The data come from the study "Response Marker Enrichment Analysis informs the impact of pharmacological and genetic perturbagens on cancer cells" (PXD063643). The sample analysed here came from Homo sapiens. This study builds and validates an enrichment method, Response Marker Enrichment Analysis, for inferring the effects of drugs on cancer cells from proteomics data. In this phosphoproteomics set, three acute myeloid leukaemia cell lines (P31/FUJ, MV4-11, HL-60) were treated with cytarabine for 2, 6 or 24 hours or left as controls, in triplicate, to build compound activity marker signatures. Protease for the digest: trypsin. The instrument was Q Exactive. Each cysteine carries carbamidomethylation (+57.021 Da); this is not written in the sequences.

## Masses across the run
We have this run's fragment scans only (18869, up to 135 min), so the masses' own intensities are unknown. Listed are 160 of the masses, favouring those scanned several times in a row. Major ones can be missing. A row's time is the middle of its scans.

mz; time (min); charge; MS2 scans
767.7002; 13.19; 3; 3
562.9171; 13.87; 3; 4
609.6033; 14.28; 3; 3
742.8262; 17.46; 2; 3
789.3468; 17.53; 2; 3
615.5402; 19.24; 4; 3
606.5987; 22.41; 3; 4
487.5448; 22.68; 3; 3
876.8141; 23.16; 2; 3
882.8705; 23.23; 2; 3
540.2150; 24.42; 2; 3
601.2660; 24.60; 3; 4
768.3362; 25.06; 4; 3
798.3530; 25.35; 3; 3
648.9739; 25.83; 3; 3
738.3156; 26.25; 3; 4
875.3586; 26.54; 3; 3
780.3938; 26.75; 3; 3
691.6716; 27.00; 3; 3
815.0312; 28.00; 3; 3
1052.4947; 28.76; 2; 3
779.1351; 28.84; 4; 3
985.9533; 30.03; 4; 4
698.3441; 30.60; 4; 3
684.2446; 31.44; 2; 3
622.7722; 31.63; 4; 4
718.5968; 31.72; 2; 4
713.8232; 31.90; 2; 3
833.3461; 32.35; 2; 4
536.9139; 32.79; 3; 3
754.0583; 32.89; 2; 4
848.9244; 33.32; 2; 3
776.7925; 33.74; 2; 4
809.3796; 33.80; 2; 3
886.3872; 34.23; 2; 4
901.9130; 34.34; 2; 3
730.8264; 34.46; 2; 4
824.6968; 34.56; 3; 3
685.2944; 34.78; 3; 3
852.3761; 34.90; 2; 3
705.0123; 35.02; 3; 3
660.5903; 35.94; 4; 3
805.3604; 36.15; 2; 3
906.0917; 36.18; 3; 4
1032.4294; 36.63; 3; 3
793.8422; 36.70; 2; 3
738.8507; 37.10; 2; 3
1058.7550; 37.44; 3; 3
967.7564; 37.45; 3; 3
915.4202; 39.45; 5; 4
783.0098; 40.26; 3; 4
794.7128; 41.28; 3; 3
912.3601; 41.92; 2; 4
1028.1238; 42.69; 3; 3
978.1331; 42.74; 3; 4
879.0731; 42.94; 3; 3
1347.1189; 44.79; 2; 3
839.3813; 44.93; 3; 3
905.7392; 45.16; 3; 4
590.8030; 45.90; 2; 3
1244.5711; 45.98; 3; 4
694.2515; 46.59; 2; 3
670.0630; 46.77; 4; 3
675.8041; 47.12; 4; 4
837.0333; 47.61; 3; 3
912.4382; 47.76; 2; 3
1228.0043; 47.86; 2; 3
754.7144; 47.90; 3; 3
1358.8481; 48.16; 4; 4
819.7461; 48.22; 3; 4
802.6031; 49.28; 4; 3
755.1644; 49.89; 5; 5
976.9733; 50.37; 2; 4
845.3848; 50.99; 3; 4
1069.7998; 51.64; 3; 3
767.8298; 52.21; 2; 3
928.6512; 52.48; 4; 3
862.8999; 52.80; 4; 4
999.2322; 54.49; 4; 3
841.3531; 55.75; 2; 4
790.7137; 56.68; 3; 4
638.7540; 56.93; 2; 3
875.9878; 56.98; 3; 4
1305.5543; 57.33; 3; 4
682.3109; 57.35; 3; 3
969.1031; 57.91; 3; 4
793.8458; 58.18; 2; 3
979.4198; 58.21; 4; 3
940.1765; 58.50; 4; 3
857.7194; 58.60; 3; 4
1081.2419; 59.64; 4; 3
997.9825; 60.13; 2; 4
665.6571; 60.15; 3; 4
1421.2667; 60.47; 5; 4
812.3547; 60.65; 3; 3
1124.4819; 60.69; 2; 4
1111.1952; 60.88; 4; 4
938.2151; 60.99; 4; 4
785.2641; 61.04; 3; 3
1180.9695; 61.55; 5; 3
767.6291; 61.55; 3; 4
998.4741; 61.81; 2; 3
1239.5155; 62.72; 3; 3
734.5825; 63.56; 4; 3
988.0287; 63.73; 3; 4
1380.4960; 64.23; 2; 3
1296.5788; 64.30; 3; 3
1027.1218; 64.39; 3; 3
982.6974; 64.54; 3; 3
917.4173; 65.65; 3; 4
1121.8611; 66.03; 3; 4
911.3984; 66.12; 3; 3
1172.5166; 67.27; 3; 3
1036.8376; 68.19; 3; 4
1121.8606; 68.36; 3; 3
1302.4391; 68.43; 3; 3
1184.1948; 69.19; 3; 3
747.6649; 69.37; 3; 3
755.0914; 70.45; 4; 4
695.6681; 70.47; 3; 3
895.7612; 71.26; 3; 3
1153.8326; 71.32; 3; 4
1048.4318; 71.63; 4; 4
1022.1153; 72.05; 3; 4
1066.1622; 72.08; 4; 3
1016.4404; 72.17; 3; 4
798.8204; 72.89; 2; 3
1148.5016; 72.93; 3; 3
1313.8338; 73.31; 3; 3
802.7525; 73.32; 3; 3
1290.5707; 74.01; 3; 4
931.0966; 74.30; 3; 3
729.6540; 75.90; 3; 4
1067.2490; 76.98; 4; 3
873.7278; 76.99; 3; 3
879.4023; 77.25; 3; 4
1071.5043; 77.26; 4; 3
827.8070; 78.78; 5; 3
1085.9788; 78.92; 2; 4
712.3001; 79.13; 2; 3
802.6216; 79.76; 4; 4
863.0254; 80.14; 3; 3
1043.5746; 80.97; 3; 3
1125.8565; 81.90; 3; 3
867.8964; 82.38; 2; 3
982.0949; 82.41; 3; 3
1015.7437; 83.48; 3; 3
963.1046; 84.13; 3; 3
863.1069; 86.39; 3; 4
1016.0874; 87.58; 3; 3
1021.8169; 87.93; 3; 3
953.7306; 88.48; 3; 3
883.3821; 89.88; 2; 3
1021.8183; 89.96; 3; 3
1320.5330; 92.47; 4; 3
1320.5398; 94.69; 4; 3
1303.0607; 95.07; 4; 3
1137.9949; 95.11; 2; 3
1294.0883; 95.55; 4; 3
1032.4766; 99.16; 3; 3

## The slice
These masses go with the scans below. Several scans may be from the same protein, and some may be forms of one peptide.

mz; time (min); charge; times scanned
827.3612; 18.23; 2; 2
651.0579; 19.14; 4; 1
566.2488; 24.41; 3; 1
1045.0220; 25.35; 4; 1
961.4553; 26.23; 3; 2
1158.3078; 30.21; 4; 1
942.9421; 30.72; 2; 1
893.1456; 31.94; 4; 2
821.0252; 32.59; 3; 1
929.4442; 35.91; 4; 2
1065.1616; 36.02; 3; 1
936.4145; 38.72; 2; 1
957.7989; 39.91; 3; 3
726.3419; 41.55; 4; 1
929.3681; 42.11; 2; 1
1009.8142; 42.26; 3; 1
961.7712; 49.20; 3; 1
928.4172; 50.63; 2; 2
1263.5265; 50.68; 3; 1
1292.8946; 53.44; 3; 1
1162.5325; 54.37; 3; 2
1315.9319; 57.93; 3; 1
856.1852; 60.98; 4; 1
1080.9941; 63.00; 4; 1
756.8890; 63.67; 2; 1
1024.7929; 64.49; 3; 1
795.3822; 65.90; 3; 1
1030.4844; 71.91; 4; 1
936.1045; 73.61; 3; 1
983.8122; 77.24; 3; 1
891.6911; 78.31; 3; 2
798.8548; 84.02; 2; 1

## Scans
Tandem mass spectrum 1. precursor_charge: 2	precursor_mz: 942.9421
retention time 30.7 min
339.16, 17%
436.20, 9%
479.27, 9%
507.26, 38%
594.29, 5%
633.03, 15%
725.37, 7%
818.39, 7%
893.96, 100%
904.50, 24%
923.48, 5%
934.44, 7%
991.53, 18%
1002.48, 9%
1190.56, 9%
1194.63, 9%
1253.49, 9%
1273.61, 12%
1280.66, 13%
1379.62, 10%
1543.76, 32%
Marked peaks: 818.39 y_7, 1002.48 y_9 +PS, 1190.56 y_11 +TS, 339.16 b_4, 507.26 b_6 +PA, 594.29 b_7 +S, 904.50 y_9-H3PO4, 991.53 y_10-H3PO4, 1273.61 y_12-H2O, 1280.66 y_13-H3PO4, 1543.76 b_17-H3PO4, 893.96 precursor-H3PO4^2, 934.44 precursor-NH3^2
Proposed peptides:
  [-17.0265]-QGLGPASTTSPSPGPRS[+79.9663]PK (high, 85%)
Protein: Rho GTPase-activating protein 4 (ARHGAP4, P98171)

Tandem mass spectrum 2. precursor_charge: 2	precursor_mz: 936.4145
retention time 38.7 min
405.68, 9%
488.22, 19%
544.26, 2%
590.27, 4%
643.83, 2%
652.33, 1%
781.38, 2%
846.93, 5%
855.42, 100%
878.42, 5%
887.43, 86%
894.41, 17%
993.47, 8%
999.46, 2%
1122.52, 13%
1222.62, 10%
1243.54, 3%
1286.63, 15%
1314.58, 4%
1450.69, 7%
Marked peaks: 652.33 y_6, 781.38 y_7 +E, 1286.63 y_12, 643.83 y_12^2, 1222.62 y_12-CH4SO, 488.22 b_4-H3PO4, 894.41 b_8-H3PO4, 993.47 b_9-H3PO4, 1122.52 b_10-H3PO4, 590.27 b_11-H3PO4^2, 887.43 precursor-H3PO4^2
Proposed peptides:
  [+42.0106]-S[+79.9663]YGRPPPDVEGM[+15.9949]TSLK (high, 90%)
Protein: Serine/arginine-rich splicing factor 2 (SRSF2, Q01130)

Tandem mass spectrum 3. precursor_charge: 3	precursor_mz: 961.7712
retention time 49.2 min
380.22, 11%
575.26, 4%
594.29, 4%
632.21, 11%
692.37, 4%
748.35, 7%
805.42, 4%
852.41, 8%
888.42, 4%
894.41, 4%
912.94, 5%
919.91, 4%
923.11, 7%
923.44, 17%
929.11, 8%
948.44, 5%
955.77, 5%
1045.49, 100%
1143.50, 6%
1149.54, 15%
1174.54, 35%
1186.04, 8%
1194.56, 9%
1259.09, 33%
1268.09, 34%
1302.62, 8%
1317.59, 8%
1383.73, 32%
Marked peaks: 748.35 y_8, 948.44 y_10 +AE, 1045.49 y_11 +P, 1174.54 y_12 +E, 1302.62 y_13 +K, 852.41 y_17^2, 919.91 b_16^2, 1194.56 y_24-H3PO4^2, 1268.09 y_25-H3PO4^2, 380.22 b_3-H2O, 929.11 precursor-H3PO4^3, 955.77 precursor-H2O^3
Proposed peptides:
  HLFSS[+79.9663]TENLAAGSWKEPAEGGGLSSDR (very low, 35%)
  HLFS[+79.9663]STENLAAGSWKEPAEGGGLSSDR (very low, 30%)
  HLFSST[+79.9663]ENLAAGSWKEPAEGGGLSSDR (very low, 20%)
Protein: Rab11 family-interacting protein 1 (RAB11FIP1, Q6WKZ4)

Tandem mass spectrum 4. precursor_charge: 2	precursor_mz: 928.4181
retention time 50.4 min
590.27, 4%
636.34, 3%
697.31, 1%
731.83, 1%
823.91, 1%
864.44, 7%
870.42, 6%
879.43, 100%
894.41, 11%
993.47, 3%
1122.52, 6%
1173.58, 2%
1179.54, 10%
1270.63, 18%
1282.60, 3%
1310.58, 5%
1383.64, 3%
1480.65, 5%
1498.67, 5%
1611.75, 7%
Marked peaks: 636.34 y_6, 864.44 y_8 +VE, 1173.58 y_11 +PPD, 1270.63 y_12 +P, 823.91 y_15^2 +YGR, 894.41 b_8-H3PO4, 993.47 b_9-H3PO4, 1122.52 b_10-H3PO4, 1179.54 b_11-H3PO4, 590.27 b_11-H3PO4^2, 1310.58 b_12-H3PO4, 1498.67 b_14-H3PO4, 1611.75 b_15-H3PO4, 879.43 precursor-H3PO4^2
Proposed peptides:
  [+42.0106]-S[+79.9663]YGRPPPDVEGMTSLK (very high, 99%)
Protein: Serine/arginine-rich splicing factor 2 (SRSF2, Q01130)

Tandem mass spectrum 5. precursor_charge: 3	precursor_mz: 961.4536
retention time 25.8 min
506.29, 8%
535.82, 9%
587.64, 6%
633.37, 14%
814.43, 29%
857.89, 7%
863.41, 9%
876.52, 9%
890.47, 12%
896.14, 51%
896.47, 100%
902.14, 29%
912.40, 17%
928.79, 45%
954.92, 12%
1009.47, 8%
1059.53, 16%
Marked peaks: 506.29 y_4, 1059.53 y_9, 876.52 b_8, 535.82 b_10^2 +PP, 857.89 y_15-H3PO4^2, 928.79 precursor-H3PO4^3
Proposed peptides:
  RRPGAQPLPPPPPS[+79.9663]QS[+79.9663]PEPTEPHPR (low, 55%)
Protein: Methyl-CpG-binding domain protein 1 (MBD1, Q9UIS9), if the peptide is right

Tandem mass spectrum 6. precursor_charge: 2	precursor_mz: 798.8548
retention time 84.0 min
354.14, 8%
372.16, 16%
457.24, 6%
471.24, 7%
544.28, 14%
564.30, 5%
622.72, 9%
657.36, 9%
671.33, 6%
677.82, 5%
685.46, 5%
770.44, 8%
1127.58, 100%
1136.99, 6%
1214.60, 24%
Marked peaks: 457.24 y_3 +YFK, 544.28 y_4 +S, 657.36 y_5 +L, 770.44 y_6 +L, 1127.58 y_9 +PME, 564.30 y_9^2, 1214.60 y_10 +S
Proposed peptides:
  S[+79.9663]GSASPMELLSYFK (low, 45%)
  SGS[+79.9663]ASPMELLSYFK (very low, 35%)
  SGSAS[+79.9663]PMELLSYFK (very low, 5%)
Protein: Myeloperoxidase (MPO, P05164)

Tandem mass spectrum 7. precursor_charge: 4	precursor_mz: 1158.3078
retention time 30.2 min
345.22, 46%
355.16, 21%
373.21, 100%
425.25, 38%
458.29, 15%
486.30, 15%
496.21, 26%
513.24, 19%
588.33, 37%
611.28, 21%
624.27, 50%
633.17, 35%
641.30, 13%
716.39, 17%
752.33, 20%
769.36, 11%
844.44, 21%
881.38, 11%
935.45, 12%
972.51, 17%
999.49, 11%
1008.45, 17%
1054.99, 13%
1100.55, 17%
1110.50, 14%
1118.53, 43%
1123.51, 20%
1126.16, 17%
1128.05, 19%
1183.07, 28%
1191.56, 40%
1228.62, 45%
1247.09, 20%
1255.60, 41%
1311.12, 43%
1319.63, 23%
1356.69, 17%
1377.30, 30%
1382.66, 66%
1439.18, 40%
Marked peaks: 588.33 y_4, 716.39 y_5 +Q, 844.44 y_6 +Q, 972.51 y_7 +Q, 1100.55 y_8 +Q, 1228.62 y_9 +Q, 1356.69 y_10 +Q, 935.45 y_14^2, 999.49 y_15^2 +Q, 1191.56 y_18^2 +QQQ, 1255.60 y_19^2 +Q, 1319.63 y_20^2 +Q, 373.21 b_4, 486.30 b_5 +L, 1054.99 y_16-NH3^2, 1183.07 y_18-NH3^2, 1247.09 y_19-NH3^2, 1311.12 y_20-NH3^2, 1439.18 y_22-NH3^2, 345.22 a_4, 611.28 int. PEQQQ
Proposed peptides:
  STAILPEQQQQQQQQQQQQQQQQQ[+0.9840]QQQQQQQQQYHIR (very low, 20%)
  STAILPEQQQQQQQQQQQQQQQQQQ[+0.9840]QQQQQQQQYHIR (very low, 20%)
  STAILPEQQQQQQQQQQQQQQQQQQQ[+0.9840]QQQQQQQYHIR (very low, 20%)
  STAILPEQQQQQQQQQQQQQQQQQQQQ[+0.9840]QQQQQQYHIR (very low, 20%)
Protein: Mediator of RNA polymerase II transcription subunit 12 (MED12, Q93074), if the peptide is right

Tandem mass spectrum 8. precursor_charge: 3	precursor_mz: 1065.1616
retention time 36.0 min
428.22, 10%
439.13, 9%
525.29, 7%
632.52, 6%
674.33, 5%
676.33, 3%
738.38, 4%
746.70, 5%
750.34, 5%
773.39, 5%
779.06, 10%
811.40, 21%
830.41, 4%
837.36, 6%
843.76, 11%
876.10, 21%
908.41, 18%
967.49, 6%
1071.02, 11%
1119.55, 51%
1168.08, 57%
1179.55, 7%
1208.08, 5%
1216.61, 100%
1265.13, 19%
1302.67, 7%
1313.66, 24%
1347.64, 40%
Marked peaks: 750.34 y_8, 837.36 y_9 +S, 908.41 y_10 +A, 1179.55 y_13 +ASI, 1347.64 y_15 +PA, 674.33 y_15^2, 738.38 y_16^2 +K, 830.41 y_18^2 +PS, 1071.02 y_23^2, 1119.55 y_24^2 +P, 1168.08 y_25^2 +P, 1216.61 y_26^2 +P, 1265.13 y_27^2 +P, 1313.66 y_28^2 +P, 439.13 b_4, 773.39 y_17-NH3^2, 1208.08 y_26-NH3^2
Proposed peptides:
  [+42.0106]-S[+79.9663]SAAEPPPPPPPESAPSKPAASIASGGSNSSNK (low, 50%)
  [+42.0106]-SS[+79.9663]AAEPPPPPPPESAPSKPAASIASGGSNSSNK (low, 40%)
Protein: SWI/SNF-related matrix-associated actin-dependent regulator of chromatin subfamily A member 5 (SMARCA5, O60264)

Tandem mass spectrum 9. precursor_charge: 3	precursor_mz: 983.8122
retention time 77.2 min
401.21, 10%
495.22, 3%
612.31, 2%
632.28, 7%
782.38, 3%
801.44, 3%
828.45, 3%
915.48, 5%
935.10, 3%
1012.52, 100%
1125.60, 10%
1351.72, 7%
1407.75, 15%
Marked peaks: 401.21 y_3 +PER, 828.45 y_6 +WLQ, 915.48 y_7 +S, 1012.52 y_8 +P, 1125.60 y_9 +L, 1407.75 y_12 +GPQ
Proposed peptides:
  GSS[+79.9663]PLGPAGLGAEEPAAGPQLPSWLQPER (low, 50%)
  GS[+79.9663]SPLGPAGLGAEEPAAGPQLPSWLQPER (very low, 10%)
Protein: Protein Mis18-beta (OIP5, O43482), if the peptide is right

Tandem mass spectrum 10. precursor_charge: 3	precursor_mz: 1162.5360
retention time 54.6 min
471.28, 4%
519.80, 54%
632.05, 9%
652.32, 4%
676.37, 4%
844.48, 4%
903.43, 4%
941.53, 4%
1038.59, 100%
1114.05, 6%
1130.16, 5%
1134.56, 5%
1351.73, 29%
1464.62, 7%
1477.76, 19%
Marked peaks: 844.48 y_7, 941.53 y_8 +P, 471.28 y_8^2, 1038.59 y_9 +P, 519.80 y_9^2, 1351.73 y_12 +PSE, 676.37 y_12^2, 1477.76 y_14-H3PO4
Proposed peptides:
  TYEQIKVDENENCSSLGS[+79.9663]PSEPPQTLDLVR (low, 55%)
Protein: Regulation of nuclear pre-mRNA domain-containing protein 1A (RPRD1A, Q96P16), if the peptide is right

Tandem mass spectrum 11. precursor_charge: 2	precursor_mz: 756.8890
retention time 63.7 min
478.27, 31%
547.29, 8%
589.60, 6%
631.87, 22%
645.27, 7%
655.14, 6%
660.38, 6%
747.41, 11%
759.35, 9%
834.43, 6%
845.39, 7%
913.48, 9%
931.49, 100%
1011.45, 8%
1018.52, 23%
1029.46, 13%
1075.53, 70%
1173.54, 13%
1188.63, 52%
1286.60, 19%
Marked peaks: 478.27 y_4, 645.27 y_5 +S[+79.9663], 845.39 y_7 +SL, 1029.46 y_9 +PS, 1173.54 y_11 +GS, 1286.60 y_12 +L, 547.29 y_5-H3PO4, 660.38 y_6-H3PO4, 747.41 y_7-H3PO4, 834.43 y_8-H3PO4, 931.49 y_9-H3PO4, 1011.45 y_9-H2O, 1018.52 y_10-H3PO4, 1075.53 y_11-H3PO4, 1188.63 y_12-H3PO4
Proposed peptides:
  LLLGSPSSLS[+79.9663]PFSK (very high, 98%)
Protein: BCL11 transcription factor A (BCL11A, Q9H165)

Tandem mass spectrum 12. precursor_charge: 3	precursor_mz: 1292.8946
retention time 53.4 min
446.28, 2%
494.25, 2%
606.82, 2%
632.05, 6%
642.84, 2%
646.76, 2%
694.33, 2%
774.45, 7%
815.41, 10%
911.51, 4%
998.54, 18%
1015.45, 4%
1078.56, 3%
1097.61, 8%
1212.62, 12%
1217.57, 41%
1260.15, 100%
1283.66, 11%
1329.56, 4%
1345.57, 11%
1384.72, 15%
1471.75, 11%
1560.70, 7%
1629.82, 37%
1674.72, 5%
Marked peaks: 446.28 y_4, 774.45 y_7 +TNL, 911.51 y_8 +H, 998.54 y_9 +S, 1097.61 y_10 +V, 1212.62 y_11 +D, 606.82 y_11^2, 1283.66 y_12 +A, 1384.72 y_13 +T, 1471.75 y_14 +S, 1629.82 y_16 +SA, 815.41 y_16^2, 1217.57 y_23^2, 1015.45 b_10-H3PO4, 1345.57 b_13-H3PO4
Proposed peptides:
  KSMS[+79.9663]EDGGLQESNPCADDFVSASTADVSHTNLGTIR (low, 40%)
  KS[+79.9663]MSEDGGLQESNPCADDFVSASTADVSHTNLGTIR (low, 40%)
  KSMSEDGGLQES[+79.9663]NPCADDFVSASTADVSHTNLGTIR (very low, 5%)
Protein: Late secretory pathway protein AVL9 homolog (AVL9, Q8NBF6)

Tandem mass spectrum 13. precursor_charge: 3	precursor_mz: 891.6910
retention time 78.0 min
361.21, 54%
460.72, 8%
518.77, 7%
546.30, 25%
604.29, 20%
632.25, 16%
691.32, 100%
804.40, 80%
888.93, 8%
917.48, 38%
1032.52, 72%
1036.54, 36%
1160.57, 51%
Marked peaks: 604.29 y_4, 691.32 y_5 +S, 804.40 y_6 +L, 917.48 y_7 +L, 1032.52 y_8 +D, 1160.57 y_9 +Q
Proposed peptides:
  EEENADS[+79.9663]DDEGELQDLLSQDWR (high, 90%)
Protein: Zinc finger protein 830 (ZNF830, Q96NB3)

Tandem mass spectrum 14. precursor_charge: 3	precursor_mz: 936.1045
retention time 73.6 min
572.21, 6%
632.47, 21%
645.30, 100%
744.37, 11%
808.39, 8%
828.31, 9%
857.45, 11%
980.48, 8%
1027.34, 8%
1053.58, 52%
Marked peaks: 645.30 y_6, 744.37 y_7 +V, 857.45 y_8 +L, 1053.58 y_10 +PV, 1027.34 b_8, 828.31 b_7-H2O
Proposed peptides:
  ADTQDEWT[+79.9663]PGTAVLTSPVLVPGCPSK (very low, 20%)
  ADTQDEWTPGTAVLTS[+79.9663]PVLVPGCPSK (very low, 20%)
  ADT[+79.9663]QDEWTPGTAVLTSPVLVPGCPSK (very low, 10%)
Protein: Methyl-CpG-binding domain protein 1 (MBD1, Q9UIS9), if the peptide is right

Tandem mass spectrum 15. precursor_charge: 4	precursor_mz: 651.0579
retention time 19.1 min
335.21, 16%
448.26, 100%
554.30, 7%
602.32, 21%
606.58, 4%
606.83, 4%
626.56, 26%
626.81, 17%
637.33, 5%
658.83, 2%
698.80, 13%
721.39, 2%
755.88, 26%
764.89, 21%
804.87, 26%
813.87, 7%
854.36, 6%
Marked peaks: 335.21 y_5^2, 448.26 y_7^2 +PE, 554.30 y_9^2 +PD, 637.33 y_11-H3PO4^2, 804.87 b_14-H3PO4^2, 626.56 precursor-H3PO4^4, 626.81 precursor-H3PO4^4 13C
Proposed peptides:
  SRS[+79.9663]PITTNHRPS[+79.9663]PDPEQRPLR (very low, 35%)
  S[+79.9663]RSPITTNHRPS[+79.9663]PDPEQRPLR (very low, 10%)
  SRSPIT[+79.9663]TNHRPS[+79.9663]PDPEQRPLR (very low, 5%)
Protein: Transcription factor ETV6 (ETV6, P41212), if the peptide is right

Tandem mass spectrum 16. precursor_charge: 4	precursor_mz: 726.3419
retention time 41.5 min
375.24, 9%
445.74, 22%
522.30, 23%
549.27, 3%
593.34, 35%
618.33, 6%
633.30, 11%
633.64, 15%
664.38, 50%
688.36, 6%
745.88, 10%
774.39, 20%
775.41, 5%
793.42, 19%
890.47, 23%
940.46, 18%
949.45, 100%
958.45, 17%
Marked peaks: 375.24 y_3 +LSR, 522.30 y_4 +F, 593.34 y_5 +A, 664.38 y_6 +A, 793.42 y_7 +E, 890.47 y_8 +P, 445.74 y_8^2, 688.36 b_12^2, 949.45 b_17^2, 633.30 b_17^3, 775.41 y_7-H2O, 633.64 b_17^3 13C
Proposed peptides:
  KEKPELSEPSHLNGPS[+79.9663]SDPEAAFLSR (very low, 35%)
  KEKPELSEPSHLNGPSS[+79.9663]DPEAAFLSR (very low, 30%)
  KEKPELS[+79.9663]EPSHLNGPSSDPEAAFLSR (very low, 15%)
  KEKPELSEPS[+79.9663]HLNGPSSDPEAAFLSR (very low, 15%)
Protein: Serine/threonine-protein kinase WNK1 (WNK1, Q9H4A3)

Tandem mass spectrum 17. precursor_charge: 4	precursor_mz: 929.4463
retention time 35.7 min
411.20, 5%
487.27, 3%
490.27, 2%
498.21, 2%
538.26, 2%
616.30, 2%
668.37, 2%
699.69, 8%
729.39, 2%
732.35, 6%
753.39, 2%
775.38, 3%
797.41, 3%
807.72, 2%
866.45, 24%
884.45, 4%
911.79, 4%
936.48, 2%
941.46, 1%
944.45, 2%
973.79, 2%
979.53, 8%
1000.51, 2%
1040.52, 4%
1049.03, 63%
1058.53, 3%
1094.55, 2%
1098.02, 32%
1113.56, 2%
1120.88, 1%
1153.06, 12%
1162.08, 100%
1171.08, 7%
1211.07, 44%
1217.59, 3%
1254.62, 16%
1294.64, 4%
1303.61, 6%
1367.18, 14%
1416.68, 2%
Marked peaks: 487.27 y_4, 616.30 y_5 +E, 729.39 y_6 +L, 866.45 y_7 +H, 979.53 y_8 +L, 490.27 y_8^2, 1094.55 y_9 +D, 1098.02 y_19^2, 732.35 y_19^3, 1211.07 y_21^2 +PE, 807.72 y_21^3, 1303.61 y_23^2 +GQ, 944.45 y_25^3 +PQ, 668.37 b_7, 797.41 b_8 +E, 884.45 b_9 +S, 1294.64 b_13, 936.48 y_16-H3PO4^2, 1000.51 y_18-H3PO4^2, 1049.03 y_19-H3PO4^2, 1113.56 y_20-H3PO4^2, 1162.08 y_21-H3PO4^2, 1254.62 y_23-H3PO4^2, 1367.18 y_25-H3PO4^2, 538.26 b_6-NH3, 411.20 int. PQGQ
Proposed peptides:
  LQQGAGLESPQGQPEPGAAS[+79.9663]PQRQQDLHLESPQR (high, 90%)
Protein: Coiled-coil domain-containing protein 86 (CCDC86, Q9H6F5)

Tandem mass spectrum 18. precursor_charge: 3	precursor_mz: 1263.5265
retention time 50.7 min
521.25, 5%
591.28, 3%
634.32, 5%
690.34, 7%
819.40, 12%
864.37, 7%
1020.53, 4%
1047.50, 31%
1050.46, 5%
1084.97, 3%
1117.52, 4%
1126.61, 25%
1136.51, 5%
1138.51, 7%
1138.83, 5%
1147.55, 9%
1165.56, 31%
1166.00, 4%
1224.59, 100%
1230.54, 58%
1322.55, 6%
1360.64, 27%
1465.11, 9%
Marked peaks: 521.25 y_5, 634.32 y_6 +L, 819.40 b_7, 1047.50 b_9 +VE, 1360.64 b_12 +PTD, 864.37 b_15^2 +AES[+79.9663], 1166.00 y_20-H3PO4^2, 1322.55 y_23-H3PO4^2, 1084.97 b_19-H3PO4^2, 1465.11 b_25-H3PO4^2
Proposed peptides:
  REFITGDVEPTDAES[+79.9663]EWHSEN[+0.9840]EEEEKLAGDMK (low, 60%)
  REFITGDVEPTDAESEWHS[+79.9663]ENEEEEKLAGDMK via the M+1 peak (very low, 15%)
  REFITGDVEPTDAES[+79.9663]EWHSENEEEEKLAGDMK via the M+1 peak (very low, 10%)
Protein: Nucleosome assembly protein 1-like 4 (NAP1L4, Q99733)

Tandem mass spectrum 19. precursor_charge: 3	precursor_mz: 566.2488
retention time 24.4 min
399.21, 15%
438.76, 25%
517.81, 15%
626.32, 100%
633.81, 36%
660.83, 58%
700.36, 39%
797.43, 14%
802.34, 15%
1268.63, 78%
Marked peaks: 700.36 y_6, 797.43 y_7 +P, 399.21 y_7^2, 626.32 y_11^2, 660.83 y_12-H3PO4^2, 802.34 b_7-H3PO4
Proposed peptides:
  DYS[+79.9663]PSRNPPEVEAR (high, 90%)
Protein: Fibrosin-1-like protein (FBRSL1, Q9HCM7)

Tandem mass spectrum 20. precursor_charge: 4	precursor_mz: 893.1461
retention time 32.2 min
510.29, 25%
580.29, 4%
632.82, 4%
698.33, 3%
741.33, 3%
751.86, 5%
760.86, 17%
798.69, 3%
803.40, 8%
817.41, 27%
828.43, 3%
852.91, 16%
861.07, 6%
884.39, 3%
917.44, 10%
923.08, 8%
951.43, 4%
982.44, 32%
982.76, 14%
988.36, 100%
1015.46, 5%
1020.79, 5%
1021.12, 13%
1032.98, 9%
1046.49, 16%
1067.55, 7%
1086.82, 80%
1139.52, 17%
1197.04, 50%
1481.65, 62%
Marked peaks: 510.29 y_5, 580.29 b_10^2, 760.86 b_13^2 +HSH, 817.41 b_14^2 +L, 852.91 b_15^2 +A, 917.44 b_16^2 +E, 1046.49 b_18^2 +EE, 1139.52 b_20^2 +GE, 1197.04 b_21^2 +D, 951.43 y_9-H3PO4, 884.39 y_16-H3PO4^2, 751.86 b_13-H2O^2, 1481.65 b_26-H3PO4^2
Proposed peptides:
  NRPGLSYHYAHSHLAEEEGEDKEDS[+79.9663]QPPTPV (high, 85%)
Protein: Zinc finger protein ubi-d4 (DPF2, Q92785)

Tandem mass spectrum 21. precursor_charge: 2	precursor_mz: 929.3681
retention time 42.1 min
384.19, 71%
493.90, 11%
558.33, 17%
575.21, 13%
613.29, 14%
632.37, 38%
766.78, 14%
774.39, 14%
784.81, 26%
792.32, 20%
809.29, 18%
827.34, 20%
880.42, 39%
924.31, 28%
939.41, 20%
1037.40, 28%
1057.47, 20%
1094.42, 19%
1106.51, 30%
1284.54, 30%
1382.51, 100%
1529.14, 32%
Marked peaks: 809.29 b_7, 924.31 b_8 +D, 1037.40 b_9 +L, 1094.42 b_10 +G, 784.81 b_14^2, 1284.54 b_13-H3PO4
Proposed peptides:
  RSAS[+79.9663]PDDDLGSSNWEAA (moderate, 70%)
  RS[+79.9663]ASPDDDLGSSNWEAA (very low, 15%)
Protein: Small acidic protein (SMAP, O00193)

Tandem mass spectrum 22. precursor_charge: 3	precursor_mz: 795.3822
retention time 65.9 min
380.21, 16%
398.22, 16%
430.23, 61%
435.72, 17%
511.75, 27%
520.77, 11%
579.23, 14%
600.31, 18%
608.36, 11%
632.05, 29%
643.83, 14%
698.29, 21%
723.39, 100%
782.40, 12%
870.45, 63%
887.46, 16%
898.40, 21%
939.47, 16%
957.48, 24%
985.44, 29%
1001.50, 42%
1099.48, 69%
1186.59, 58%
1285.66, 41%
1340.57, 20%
Marked peaks: 698.29 y_6, 898.40 y_8 +SL, 985.44 y_9 +S, 1099.48 y_10 +N, 398.22 b_3 +HFL, 608.36 b_5 +PL, 723.39 b_6 +D, 870.45 b_7 +F, 435.72 b_7^2, 957.48 b_8 +S, 1186.59 b_10 +TQ, 1285.66 b_11 +V, 579.23 y_5-H2O, 600.31 y_6-H3PO4, 887.46 y_9-H3PO4, 1001.50 y_10-H3PO4, 782.40 y_15-H3PO4^2, 380.21 b_3-H2O, 939.47 b_8-H2O, 520.77 b_9-H2O^2
Proposed peptides:
  HFLPLDFSTQVNSSLTS[+79.9663]PTGR (moderate, 80%)
  HFLPLDFSTQVNSSLTSPT[+79.9663]GR (very low, 10%)
  HFLPLDFSTQVNSSLT[+79.9663]SPTGR (very low, 10%)
Protein: Retinoic acid receptor RXR-alpha (RXRA, P19793)

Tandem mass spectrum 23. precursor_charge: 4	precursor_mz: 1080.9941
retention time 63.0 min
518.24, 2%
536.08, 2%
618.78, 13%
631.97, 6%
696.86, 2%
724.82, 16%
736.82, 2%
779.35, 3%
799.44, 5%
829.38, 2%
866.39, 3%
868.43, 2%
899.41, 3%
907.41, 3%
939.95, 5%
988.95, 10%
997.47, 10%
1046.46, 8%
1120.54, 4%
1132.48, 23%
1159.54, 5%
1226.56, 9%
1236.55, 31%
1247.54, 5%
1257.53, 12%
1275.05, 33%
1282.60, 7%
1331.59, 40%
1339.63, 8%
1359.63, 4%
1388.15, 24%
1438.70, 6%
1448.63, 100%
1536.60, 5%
Marked peaks: -
Proposed peptides: no peptide assigned

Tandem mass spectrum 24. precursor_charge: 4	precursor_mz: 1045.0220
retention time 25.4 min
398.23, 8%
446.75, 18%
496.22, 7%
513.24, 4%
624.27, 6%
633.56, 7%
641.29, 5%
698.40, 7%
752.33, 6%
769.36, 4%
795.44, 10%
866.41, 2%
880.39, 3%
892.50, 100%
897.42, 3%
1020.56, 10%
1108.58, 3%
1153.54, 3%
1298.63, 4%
Marked peaks: -
Proposed peptides: no reliable match

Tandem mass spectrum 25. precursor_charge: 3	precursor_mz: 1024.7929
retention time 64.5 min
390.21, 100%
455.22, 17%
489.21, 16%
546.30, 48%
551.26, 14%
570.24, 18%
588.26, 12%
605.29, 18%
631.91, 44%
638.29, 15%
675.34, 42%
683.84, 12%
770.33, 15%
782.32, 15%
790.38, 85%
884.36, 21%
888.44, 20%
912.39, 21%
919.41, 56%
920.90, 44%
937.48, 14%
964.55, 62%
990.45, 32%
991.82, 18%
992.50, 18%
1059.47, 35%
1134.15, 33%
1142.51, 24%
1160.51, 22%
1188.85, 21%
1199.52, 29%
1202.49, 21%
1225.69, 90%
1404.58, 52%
Marked peaks: 390.21 y_3 +SQR, 546.30 y_5 +GV, 675.34 y_6 +E, 790.38 y_7 +D, 919.41 y_8 +E, 990.45 y_9 +A, 605.29 b_5, 1059.47 y_10-H3PO4, 1160.51 y_11-H3PO4, 1404.58 y_13-H3PO4, 588.26 b_5-NH3, 888.44 b_8-H2O, 455.22 int. PEEV, 570.24 int. PEEVD
Proposed peptides:
  VLDNYLTSPLPEEVDETS[+79.9663]AEDEGVSQR (high, 85%)
  VLDNYLTSPLPEEVDET[+79.9663]SAEDEGVSQR (very low, 5%)
Protein: Chloride intracellular channel protein 1 (CLIC1, O00299)

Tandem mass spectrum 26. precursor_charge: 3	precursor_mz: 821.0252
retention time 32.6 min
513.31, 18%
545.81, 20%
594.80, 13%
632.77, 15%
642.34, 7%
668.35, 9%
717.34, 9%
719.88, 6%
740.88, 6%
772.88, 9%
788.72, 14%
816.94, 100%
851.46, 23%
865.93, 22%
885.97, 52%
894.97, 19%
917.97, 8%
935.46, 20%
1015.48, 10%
Marked peaks: 513.31 y_4, 594.80 y_10^2, 717.34 y_13^2 +SAS, 865.93 y_16^2 +PSL, 545.81 y_10-H3PO4^2, 668.35 y_13-H3PO4^2, 816.94 y_16-H3PO4^2
Proposed peptides:
  TSQCSS[+79.9663]PSLSASPGS[+79.9663]PTRPQIR (very low, 35%)
  TS[+79.9663]QCSSPSLSASPGS[+79.9663]PTRPQIR (very low, 5%)
  T[+79.9663]SQCSSPSLSASPGS[+79.9663]PTRPQIR (very low, 5%)
  TSQCS[+79.9663]SPSLSASPGS[+79.9663]PTRPQIR (very low, 5%)
Protein: Zinc finger E-box-binding homeobox 1 (ZEB1, P37275), if the peptide is right

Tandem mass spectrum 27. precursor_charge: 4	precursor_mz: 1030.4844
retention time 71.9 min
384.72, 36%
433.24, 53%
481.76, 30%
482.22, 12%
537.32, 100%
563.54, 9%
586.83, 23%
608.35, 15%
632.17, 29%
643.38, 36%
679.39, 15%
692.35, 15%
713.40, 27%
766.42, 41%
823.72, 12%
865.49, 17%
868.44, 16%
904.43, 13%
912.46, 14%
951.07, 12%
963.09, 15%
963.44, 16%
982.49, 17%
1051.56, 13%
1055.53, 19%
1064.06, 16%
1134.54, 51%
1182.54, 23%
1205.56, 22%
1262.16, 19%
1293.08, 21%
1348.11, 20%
Marked peaks: 537.32 y_5, 608.35 y_6 +A, 679.39 y_7 +A, 766.42 y_8 +S, 865.49 y_9 +V, 433.24 y_9^2, 1051.56 y_11 +GE, 963.44 b_9, 482.22 b_9^2, 692.35 b_13^2, 384.72 b_8-H3PO4^2, 481.76 b_10-H3PO4^2, 586.83 b_12-H3PO4^2, 643.38 b_13-H3PO4^2
Proposed peptides:
  GS[+79.9663]PPRPPPPPPLLGTVSS[+79.9663]PSSSPTHLWT[+79.9663]GEVSAAPPPAR (very low, 15%)
  GS[+79.9663]PPRPPPPPPLLGTVSSPSSS[+79.9663]PTHLWT[+79.9663]GEVSAAPPPAR (very low, 15%)
  GS[+79.9663]PPRPPPPPPLLGTVSS[+79.9663]PSSS[+79.9663]PTHLWTGEVSAAPPPAR (very low, 10%)
  GS[+79.9663]PPRPPPPPPLLGTVS[+79.9663]SPSSSPTHLWT[+79.9663]GEVSAAPPPAR (very low, 5%)
Protein: Protein FAM117B (FAM117B, Q6P1L5), if the peptide is right

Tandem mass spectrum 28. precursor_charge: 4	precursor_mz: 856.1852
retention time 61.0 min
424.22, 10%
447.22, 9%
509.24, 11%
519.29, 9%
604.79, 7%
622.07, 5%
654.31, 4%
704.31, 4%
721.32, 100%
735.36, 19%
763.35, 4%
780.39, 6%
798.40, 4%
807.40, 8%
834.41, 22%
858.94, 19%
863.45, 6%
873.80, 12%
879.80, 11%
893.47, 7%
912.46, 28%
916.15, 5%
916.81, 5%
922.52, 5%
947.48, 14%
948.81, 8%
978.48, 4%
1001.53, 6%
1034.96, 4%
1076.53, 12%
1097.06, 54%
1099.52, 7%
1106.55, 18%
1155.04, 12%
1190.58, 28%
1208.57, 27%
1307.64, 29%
Marked peaks: 519.29 y_5, 735.36 y_7 +TD, 863.45 y_8 +K, 978.48 y_9 +D, 1208.57 y_11 +TE, 604.79 y_11^2, 1307.64 y_12 +V, 654.31 y_12^2, 858.94 y_16^2, 1106.55 y_20^2, 1155.04 y_21^2 +P, 447.22 b_4, 1190.58 y_11-H2O, 780.39 b_14-H2O^2
Proposed peptides:
  LDAFLQPLSKPLSS[+79.9663]QPQAIVTEDKTDISSGR (low, 40%)
  LDAFLQPLSKPLS[+79.9663]SQPQAIVTEDKTDISSGR (very low, 35%)
  LDAFLQPLS[+79.9663]KPLSSQPQAIVTEDKTDISSGR (very low, 10%)
Protein: DNA mismatch repair protein Mlh1 (MLH1, P40692)

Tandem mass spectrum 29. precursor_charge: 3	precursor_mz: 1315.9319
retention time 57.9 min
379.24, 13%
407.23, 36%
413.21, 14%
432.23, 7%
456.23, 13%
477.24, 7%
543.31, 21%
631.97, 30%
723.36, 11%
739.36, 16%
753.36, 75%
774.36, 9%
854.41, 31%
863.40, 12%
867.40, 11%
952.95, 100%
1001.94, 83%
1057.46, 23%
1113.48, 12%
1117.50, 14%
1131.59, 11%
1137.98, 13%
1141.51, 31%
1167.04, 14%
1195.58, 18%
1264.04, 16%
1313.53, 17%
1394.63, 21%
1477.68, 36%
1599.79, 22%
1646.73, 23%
Marked peaks: 413.21 y_3 +HEK, 753.36 y_6 +PQD, 854.41 y_7 +T, 477.24 y_8^2 +V, 1195.58 y_10 +NQ, 1477.68 y_13 +PGQ, 739.36 y_13^2, 1001.94 y_18^2, 1137.98 y_21^2 +GSQ, 1394.63 y_27^2, 952.95 y_18-H3PO4^2, 1057.46 y_19-NH3^2, 1117.50 y_22-H3PO4^2, 1646.73 y_33-H3PO4^2, 407.23 b_4-NH3, 456.23 int. PVMQ
Proposed peptides:
  QVPVMQGTGMQGASIQGGSQPGGFS[+79.9663]PGQNQVTPQDHEK via the M+1 peak (high, 90%)
Protein: Cleavage stimulation factor subunit 2 (CSTF2, P33240)

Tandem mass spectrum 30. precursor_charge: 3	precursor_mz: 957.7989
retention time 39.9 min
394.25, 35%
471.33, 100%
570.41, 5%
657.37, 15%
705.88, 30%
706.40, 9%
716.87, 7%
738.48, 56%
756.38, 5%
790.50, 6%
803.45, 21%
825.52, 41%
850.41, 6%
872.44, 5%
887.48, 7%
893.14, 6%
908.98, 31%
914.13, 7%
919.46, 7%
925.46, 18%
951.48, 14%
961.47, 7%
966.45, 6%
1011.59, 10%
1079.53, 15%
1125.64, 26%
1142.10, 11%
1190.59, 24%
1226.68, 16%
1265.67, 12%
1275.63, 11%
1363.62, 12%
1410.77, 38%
Marked peaks: 471.33 y_4, 570.41 y_5 +V, 738.48 y_7 +PA, 825.52 y_8 +S, 1011.59 y_9 +W, 1125.64 y_10 +N, 1226.68 y_11 +T, 657.37 y_12^2 +S, 1410.77 y_13 +P, 705.88 y_13^2, 394.25 b_4, 951.48 b_9, 1079.53 b_10 +Q, 1190.59 y_22-H3PO4^2, 1363.62 b_13-H3PO4
Proposed peptides:
  KPPAPPS[+79.9663]PVQSQS[+79.9663]PSTNWSPAVPVKK (moderate, 75%)
  KPPAPPS[+79.9663]PVQS[+79.9663]QSPSTNWSPAVPVKK (very low, 10%)
Protein: Serine/arginine repetitive matrix protein 1 (SRRM1, Q8IYB3)

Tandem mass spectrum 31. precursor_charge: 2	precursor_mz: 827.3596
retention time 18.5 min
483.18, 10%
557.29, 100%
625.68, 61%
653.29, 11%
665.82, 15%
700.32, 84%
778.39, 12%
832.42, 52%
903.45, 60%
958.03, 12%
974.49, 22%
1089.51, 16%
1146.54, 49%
Marked peaks: 832.42 y_8, 903.45 y_9 +A, 974.49 y_10 +A, 1089.51 y_11 +D, 1146.54 y_12 +G, 665.82 y_14^2 +PS, 700.32 y_15-H3PO4^2, 653.29 b_8-H3PO4, 778.39 precursor-H3PO4^2
Proposed peptides:
  VGS[+79.9663]PSGDAASSTPPSTR (high, 85%)
Protein: DNA-directed DNA/RNA polymerase mu (POLM, Q9NP87)

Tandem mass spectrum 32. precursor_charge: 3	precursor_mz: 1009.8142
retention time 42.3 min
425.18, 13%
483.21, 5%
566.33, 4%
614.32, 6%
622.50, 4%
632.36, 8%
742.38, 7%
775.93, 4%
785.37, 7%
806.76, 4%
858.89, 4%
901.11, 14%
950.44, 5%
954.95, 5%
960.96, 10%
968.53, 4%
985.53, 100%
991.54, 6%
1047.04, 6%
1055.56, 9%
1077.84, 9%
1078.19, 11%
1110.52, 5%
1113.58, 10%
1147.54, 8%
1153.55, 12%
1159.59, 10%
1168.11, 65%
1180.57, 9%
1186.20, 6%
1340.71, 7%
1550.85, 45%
Marked peaks: 985.53 y_9, 1113.58 y_10 +Q, 1340.71 y_13 +GGI, 1550.85 y_15 +PL, 775.93 y_15^2, 991.54 y_19^2, 1055.56 y_20^2 +Q, 1168.11 y_22^2 +PQ, 1047.04 y_20-NH3^2, 1159.59 y_22-NH3^2
Proposed peptides:
  [-17.0265]-QTDPST[+79.9663]PQQESSKPLGGIQPSSQTIQPK (low, 45%)
  [-17.0265]-QTDPS[+79.9663]TPQQESSKPLGGIQPSSQTIQPK (very low, 25%)
  [-17.0265]-QT[+79.9663]DPSTPQQESSKPLGGIQPSSQTIQPK (very low, 15%)
Protein: Cyclin-dependent kinase 13 (CDK13, Q14004)

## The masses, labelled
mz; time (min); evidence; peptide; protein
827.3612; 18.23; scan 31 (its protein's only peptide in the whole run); VGS[+79.9663]PSGDAASSTPPSTR; POLM (rests on one peptide)
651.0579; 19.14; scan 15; SRS[+79.9663]PITTNHRPS[+79.9663]PDPEQRPLR (only a guess); ETV6, if the peptide is right
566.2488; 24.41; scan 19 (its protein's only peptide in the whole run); DYS[+79.9663]PSRNPPEVEAR; FBRSL1 (rests on one peptide)
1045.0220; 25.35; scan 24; unassigned; -
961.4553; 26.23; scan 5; RRPGAQPLPPPPPS[+79.9663]QS[+79.9663]PEPTEPHPR (uncertain); MBD1, if the peptide is right
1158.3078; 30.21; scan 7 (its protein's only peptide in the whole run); STAILPEQQQQQQQQQQQQQQQQQ[+0.9840]QQQQQQQQQYHIR (only a guess); MED12, if the peptide is right (rests on one peptide)
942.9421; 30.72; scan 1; [-17.0265]-QGLGPASTTSPSPGPRS[+79.9663]PK; ARHGAP4
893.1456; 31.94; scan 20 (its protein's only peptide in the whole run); NRPGLSYHYAHSHLAEEEGEDKEDS[+79.9663]QPPTPV; DPF2 (rests on one peptide)
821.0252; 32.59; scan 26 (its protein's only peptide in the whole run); TSQCSS[+79.9663]PSLSASPGS[+79.9663]PTRPQIR (only a guess); ZEB1, if the peptide is right (rests on one peptide)
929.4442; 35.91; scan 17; LQQGAGLESPQGQPEPGAAS[+79.9663]PQRQQDLHLESPQR; CCDC86
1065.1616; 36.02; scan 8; [+42.0106]-S[+79.9663]SAAEPPPPPPPESAPSKPAASIASGGSNSSNK (site uncertain); SMARCA5
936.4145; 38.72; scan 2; [+42.0106]-S[+79.9663]YGRPPPDVEGM[+15.9949]TSLK; SRSF2
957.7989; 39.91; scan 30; KPPAPPS[+79.9663]PVQSQS[+79.9663]PSTNWSPAVPVKK (site uncertain); SRRM1
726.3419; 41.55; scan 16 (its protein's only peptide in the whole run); KEKPELSEPSHLNGPS[+79.9663]SDPEAAFLSR (site uncertain); WNK1 (rests on one peptide)
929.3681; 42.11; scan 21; RSAS[+79.9663]PDDDLGSSNWEAA (site uncertain); SMAP
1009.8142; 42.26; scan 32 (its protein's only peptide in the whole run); [-17.0265]-QTDPST[+79.9663]PQQESSKPLGGIQPSSQTIQPK (site uncertain); CDK13 (rests on one peptide)
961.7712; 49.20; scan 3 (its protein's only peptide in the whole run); HLFSS[+79.9663]TENLAAGSWKEPAEGGGLSSDR (site uncertain); RAB11FIP1 (rests on one peptide)
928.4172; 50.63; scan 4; [+42.0106]-S[+79.9663]YGRPPPDVEGMTSLK; SRSF2
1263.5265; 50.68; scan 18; REFITGDVEPTDAES[+79.9663]EWHSEN[+0.9840]EEEEKLAGDMK (modification uncertain); NAP1L4
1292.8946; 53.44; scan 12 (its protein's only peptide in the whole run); KSMS[+79.9663]EDGGLQESNPCADDFVSASTADVSHTNLGTIR (site uncertain); AVL9 (rests on one peptide)
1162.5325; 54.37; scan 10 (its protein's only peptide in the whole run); TYEQIKVDENENCSSLGS[+79.9663]PSEPPQTLDLVR (uncertain); RPRD1A, if the peptide is right (rests on one peptide)
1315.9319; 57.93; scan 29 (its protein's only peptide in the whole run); QVPVMQGTGMQGASIQGGSQPGGFS[+79.9663]PGQNQVTPQDHEK via the M+1 peak; CSTF2 (rests on one peptide)
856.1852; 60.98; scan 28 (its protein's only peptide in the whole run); LDAFLQPLSKPLSS[+79.9663]QPQAIVTEDKTDISSGR (site uncertain); MLH1 (rests on one peptide)
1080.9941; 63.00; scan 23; unassigned; -
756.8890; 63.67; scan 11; LLLGSPSSLS[+79.9663]PFSK; BCL11A
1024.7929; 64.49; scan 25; VLDNYLTSPLPEEVDETS[+79.9663]AEDEGVSQR (site uncertain); CLIC1
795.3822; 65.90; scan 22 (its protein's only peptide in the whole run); HFLPLDFSTQVNSSLTS[+79.9663]PTGR (site uncertain); RXRA (rests on one peptide)
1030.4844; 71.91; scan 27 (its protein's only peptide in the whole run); GS[+79.9663]PPRPPPPPPLLGTVSS[+79.9663]PSSSPTHLWT[+79.9663]GEVSAAPPPAR (only a guess); FAM117B, if the peptide is right (rests on one peptide)
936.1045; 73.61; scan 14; ADTQDEWT[+79.9663]PGTAVLTSPVLVPGCPSK (only a guess); MBD1, if the peptide is right
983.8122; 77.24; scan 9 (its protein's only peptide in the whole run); GSS[+79.9663]PLGPAGLGAEEPAAGPQLPSWLQPER (only a guess); OIP5, if the peptide is right (rests on one peptide)
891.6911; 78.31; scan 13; EEENADS[+79.9663]DDEGELQDLLSQDWR; ZNF830
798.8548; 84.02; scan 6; S[+79.9663]GSASPMELLSYFK (site uncertain); MPO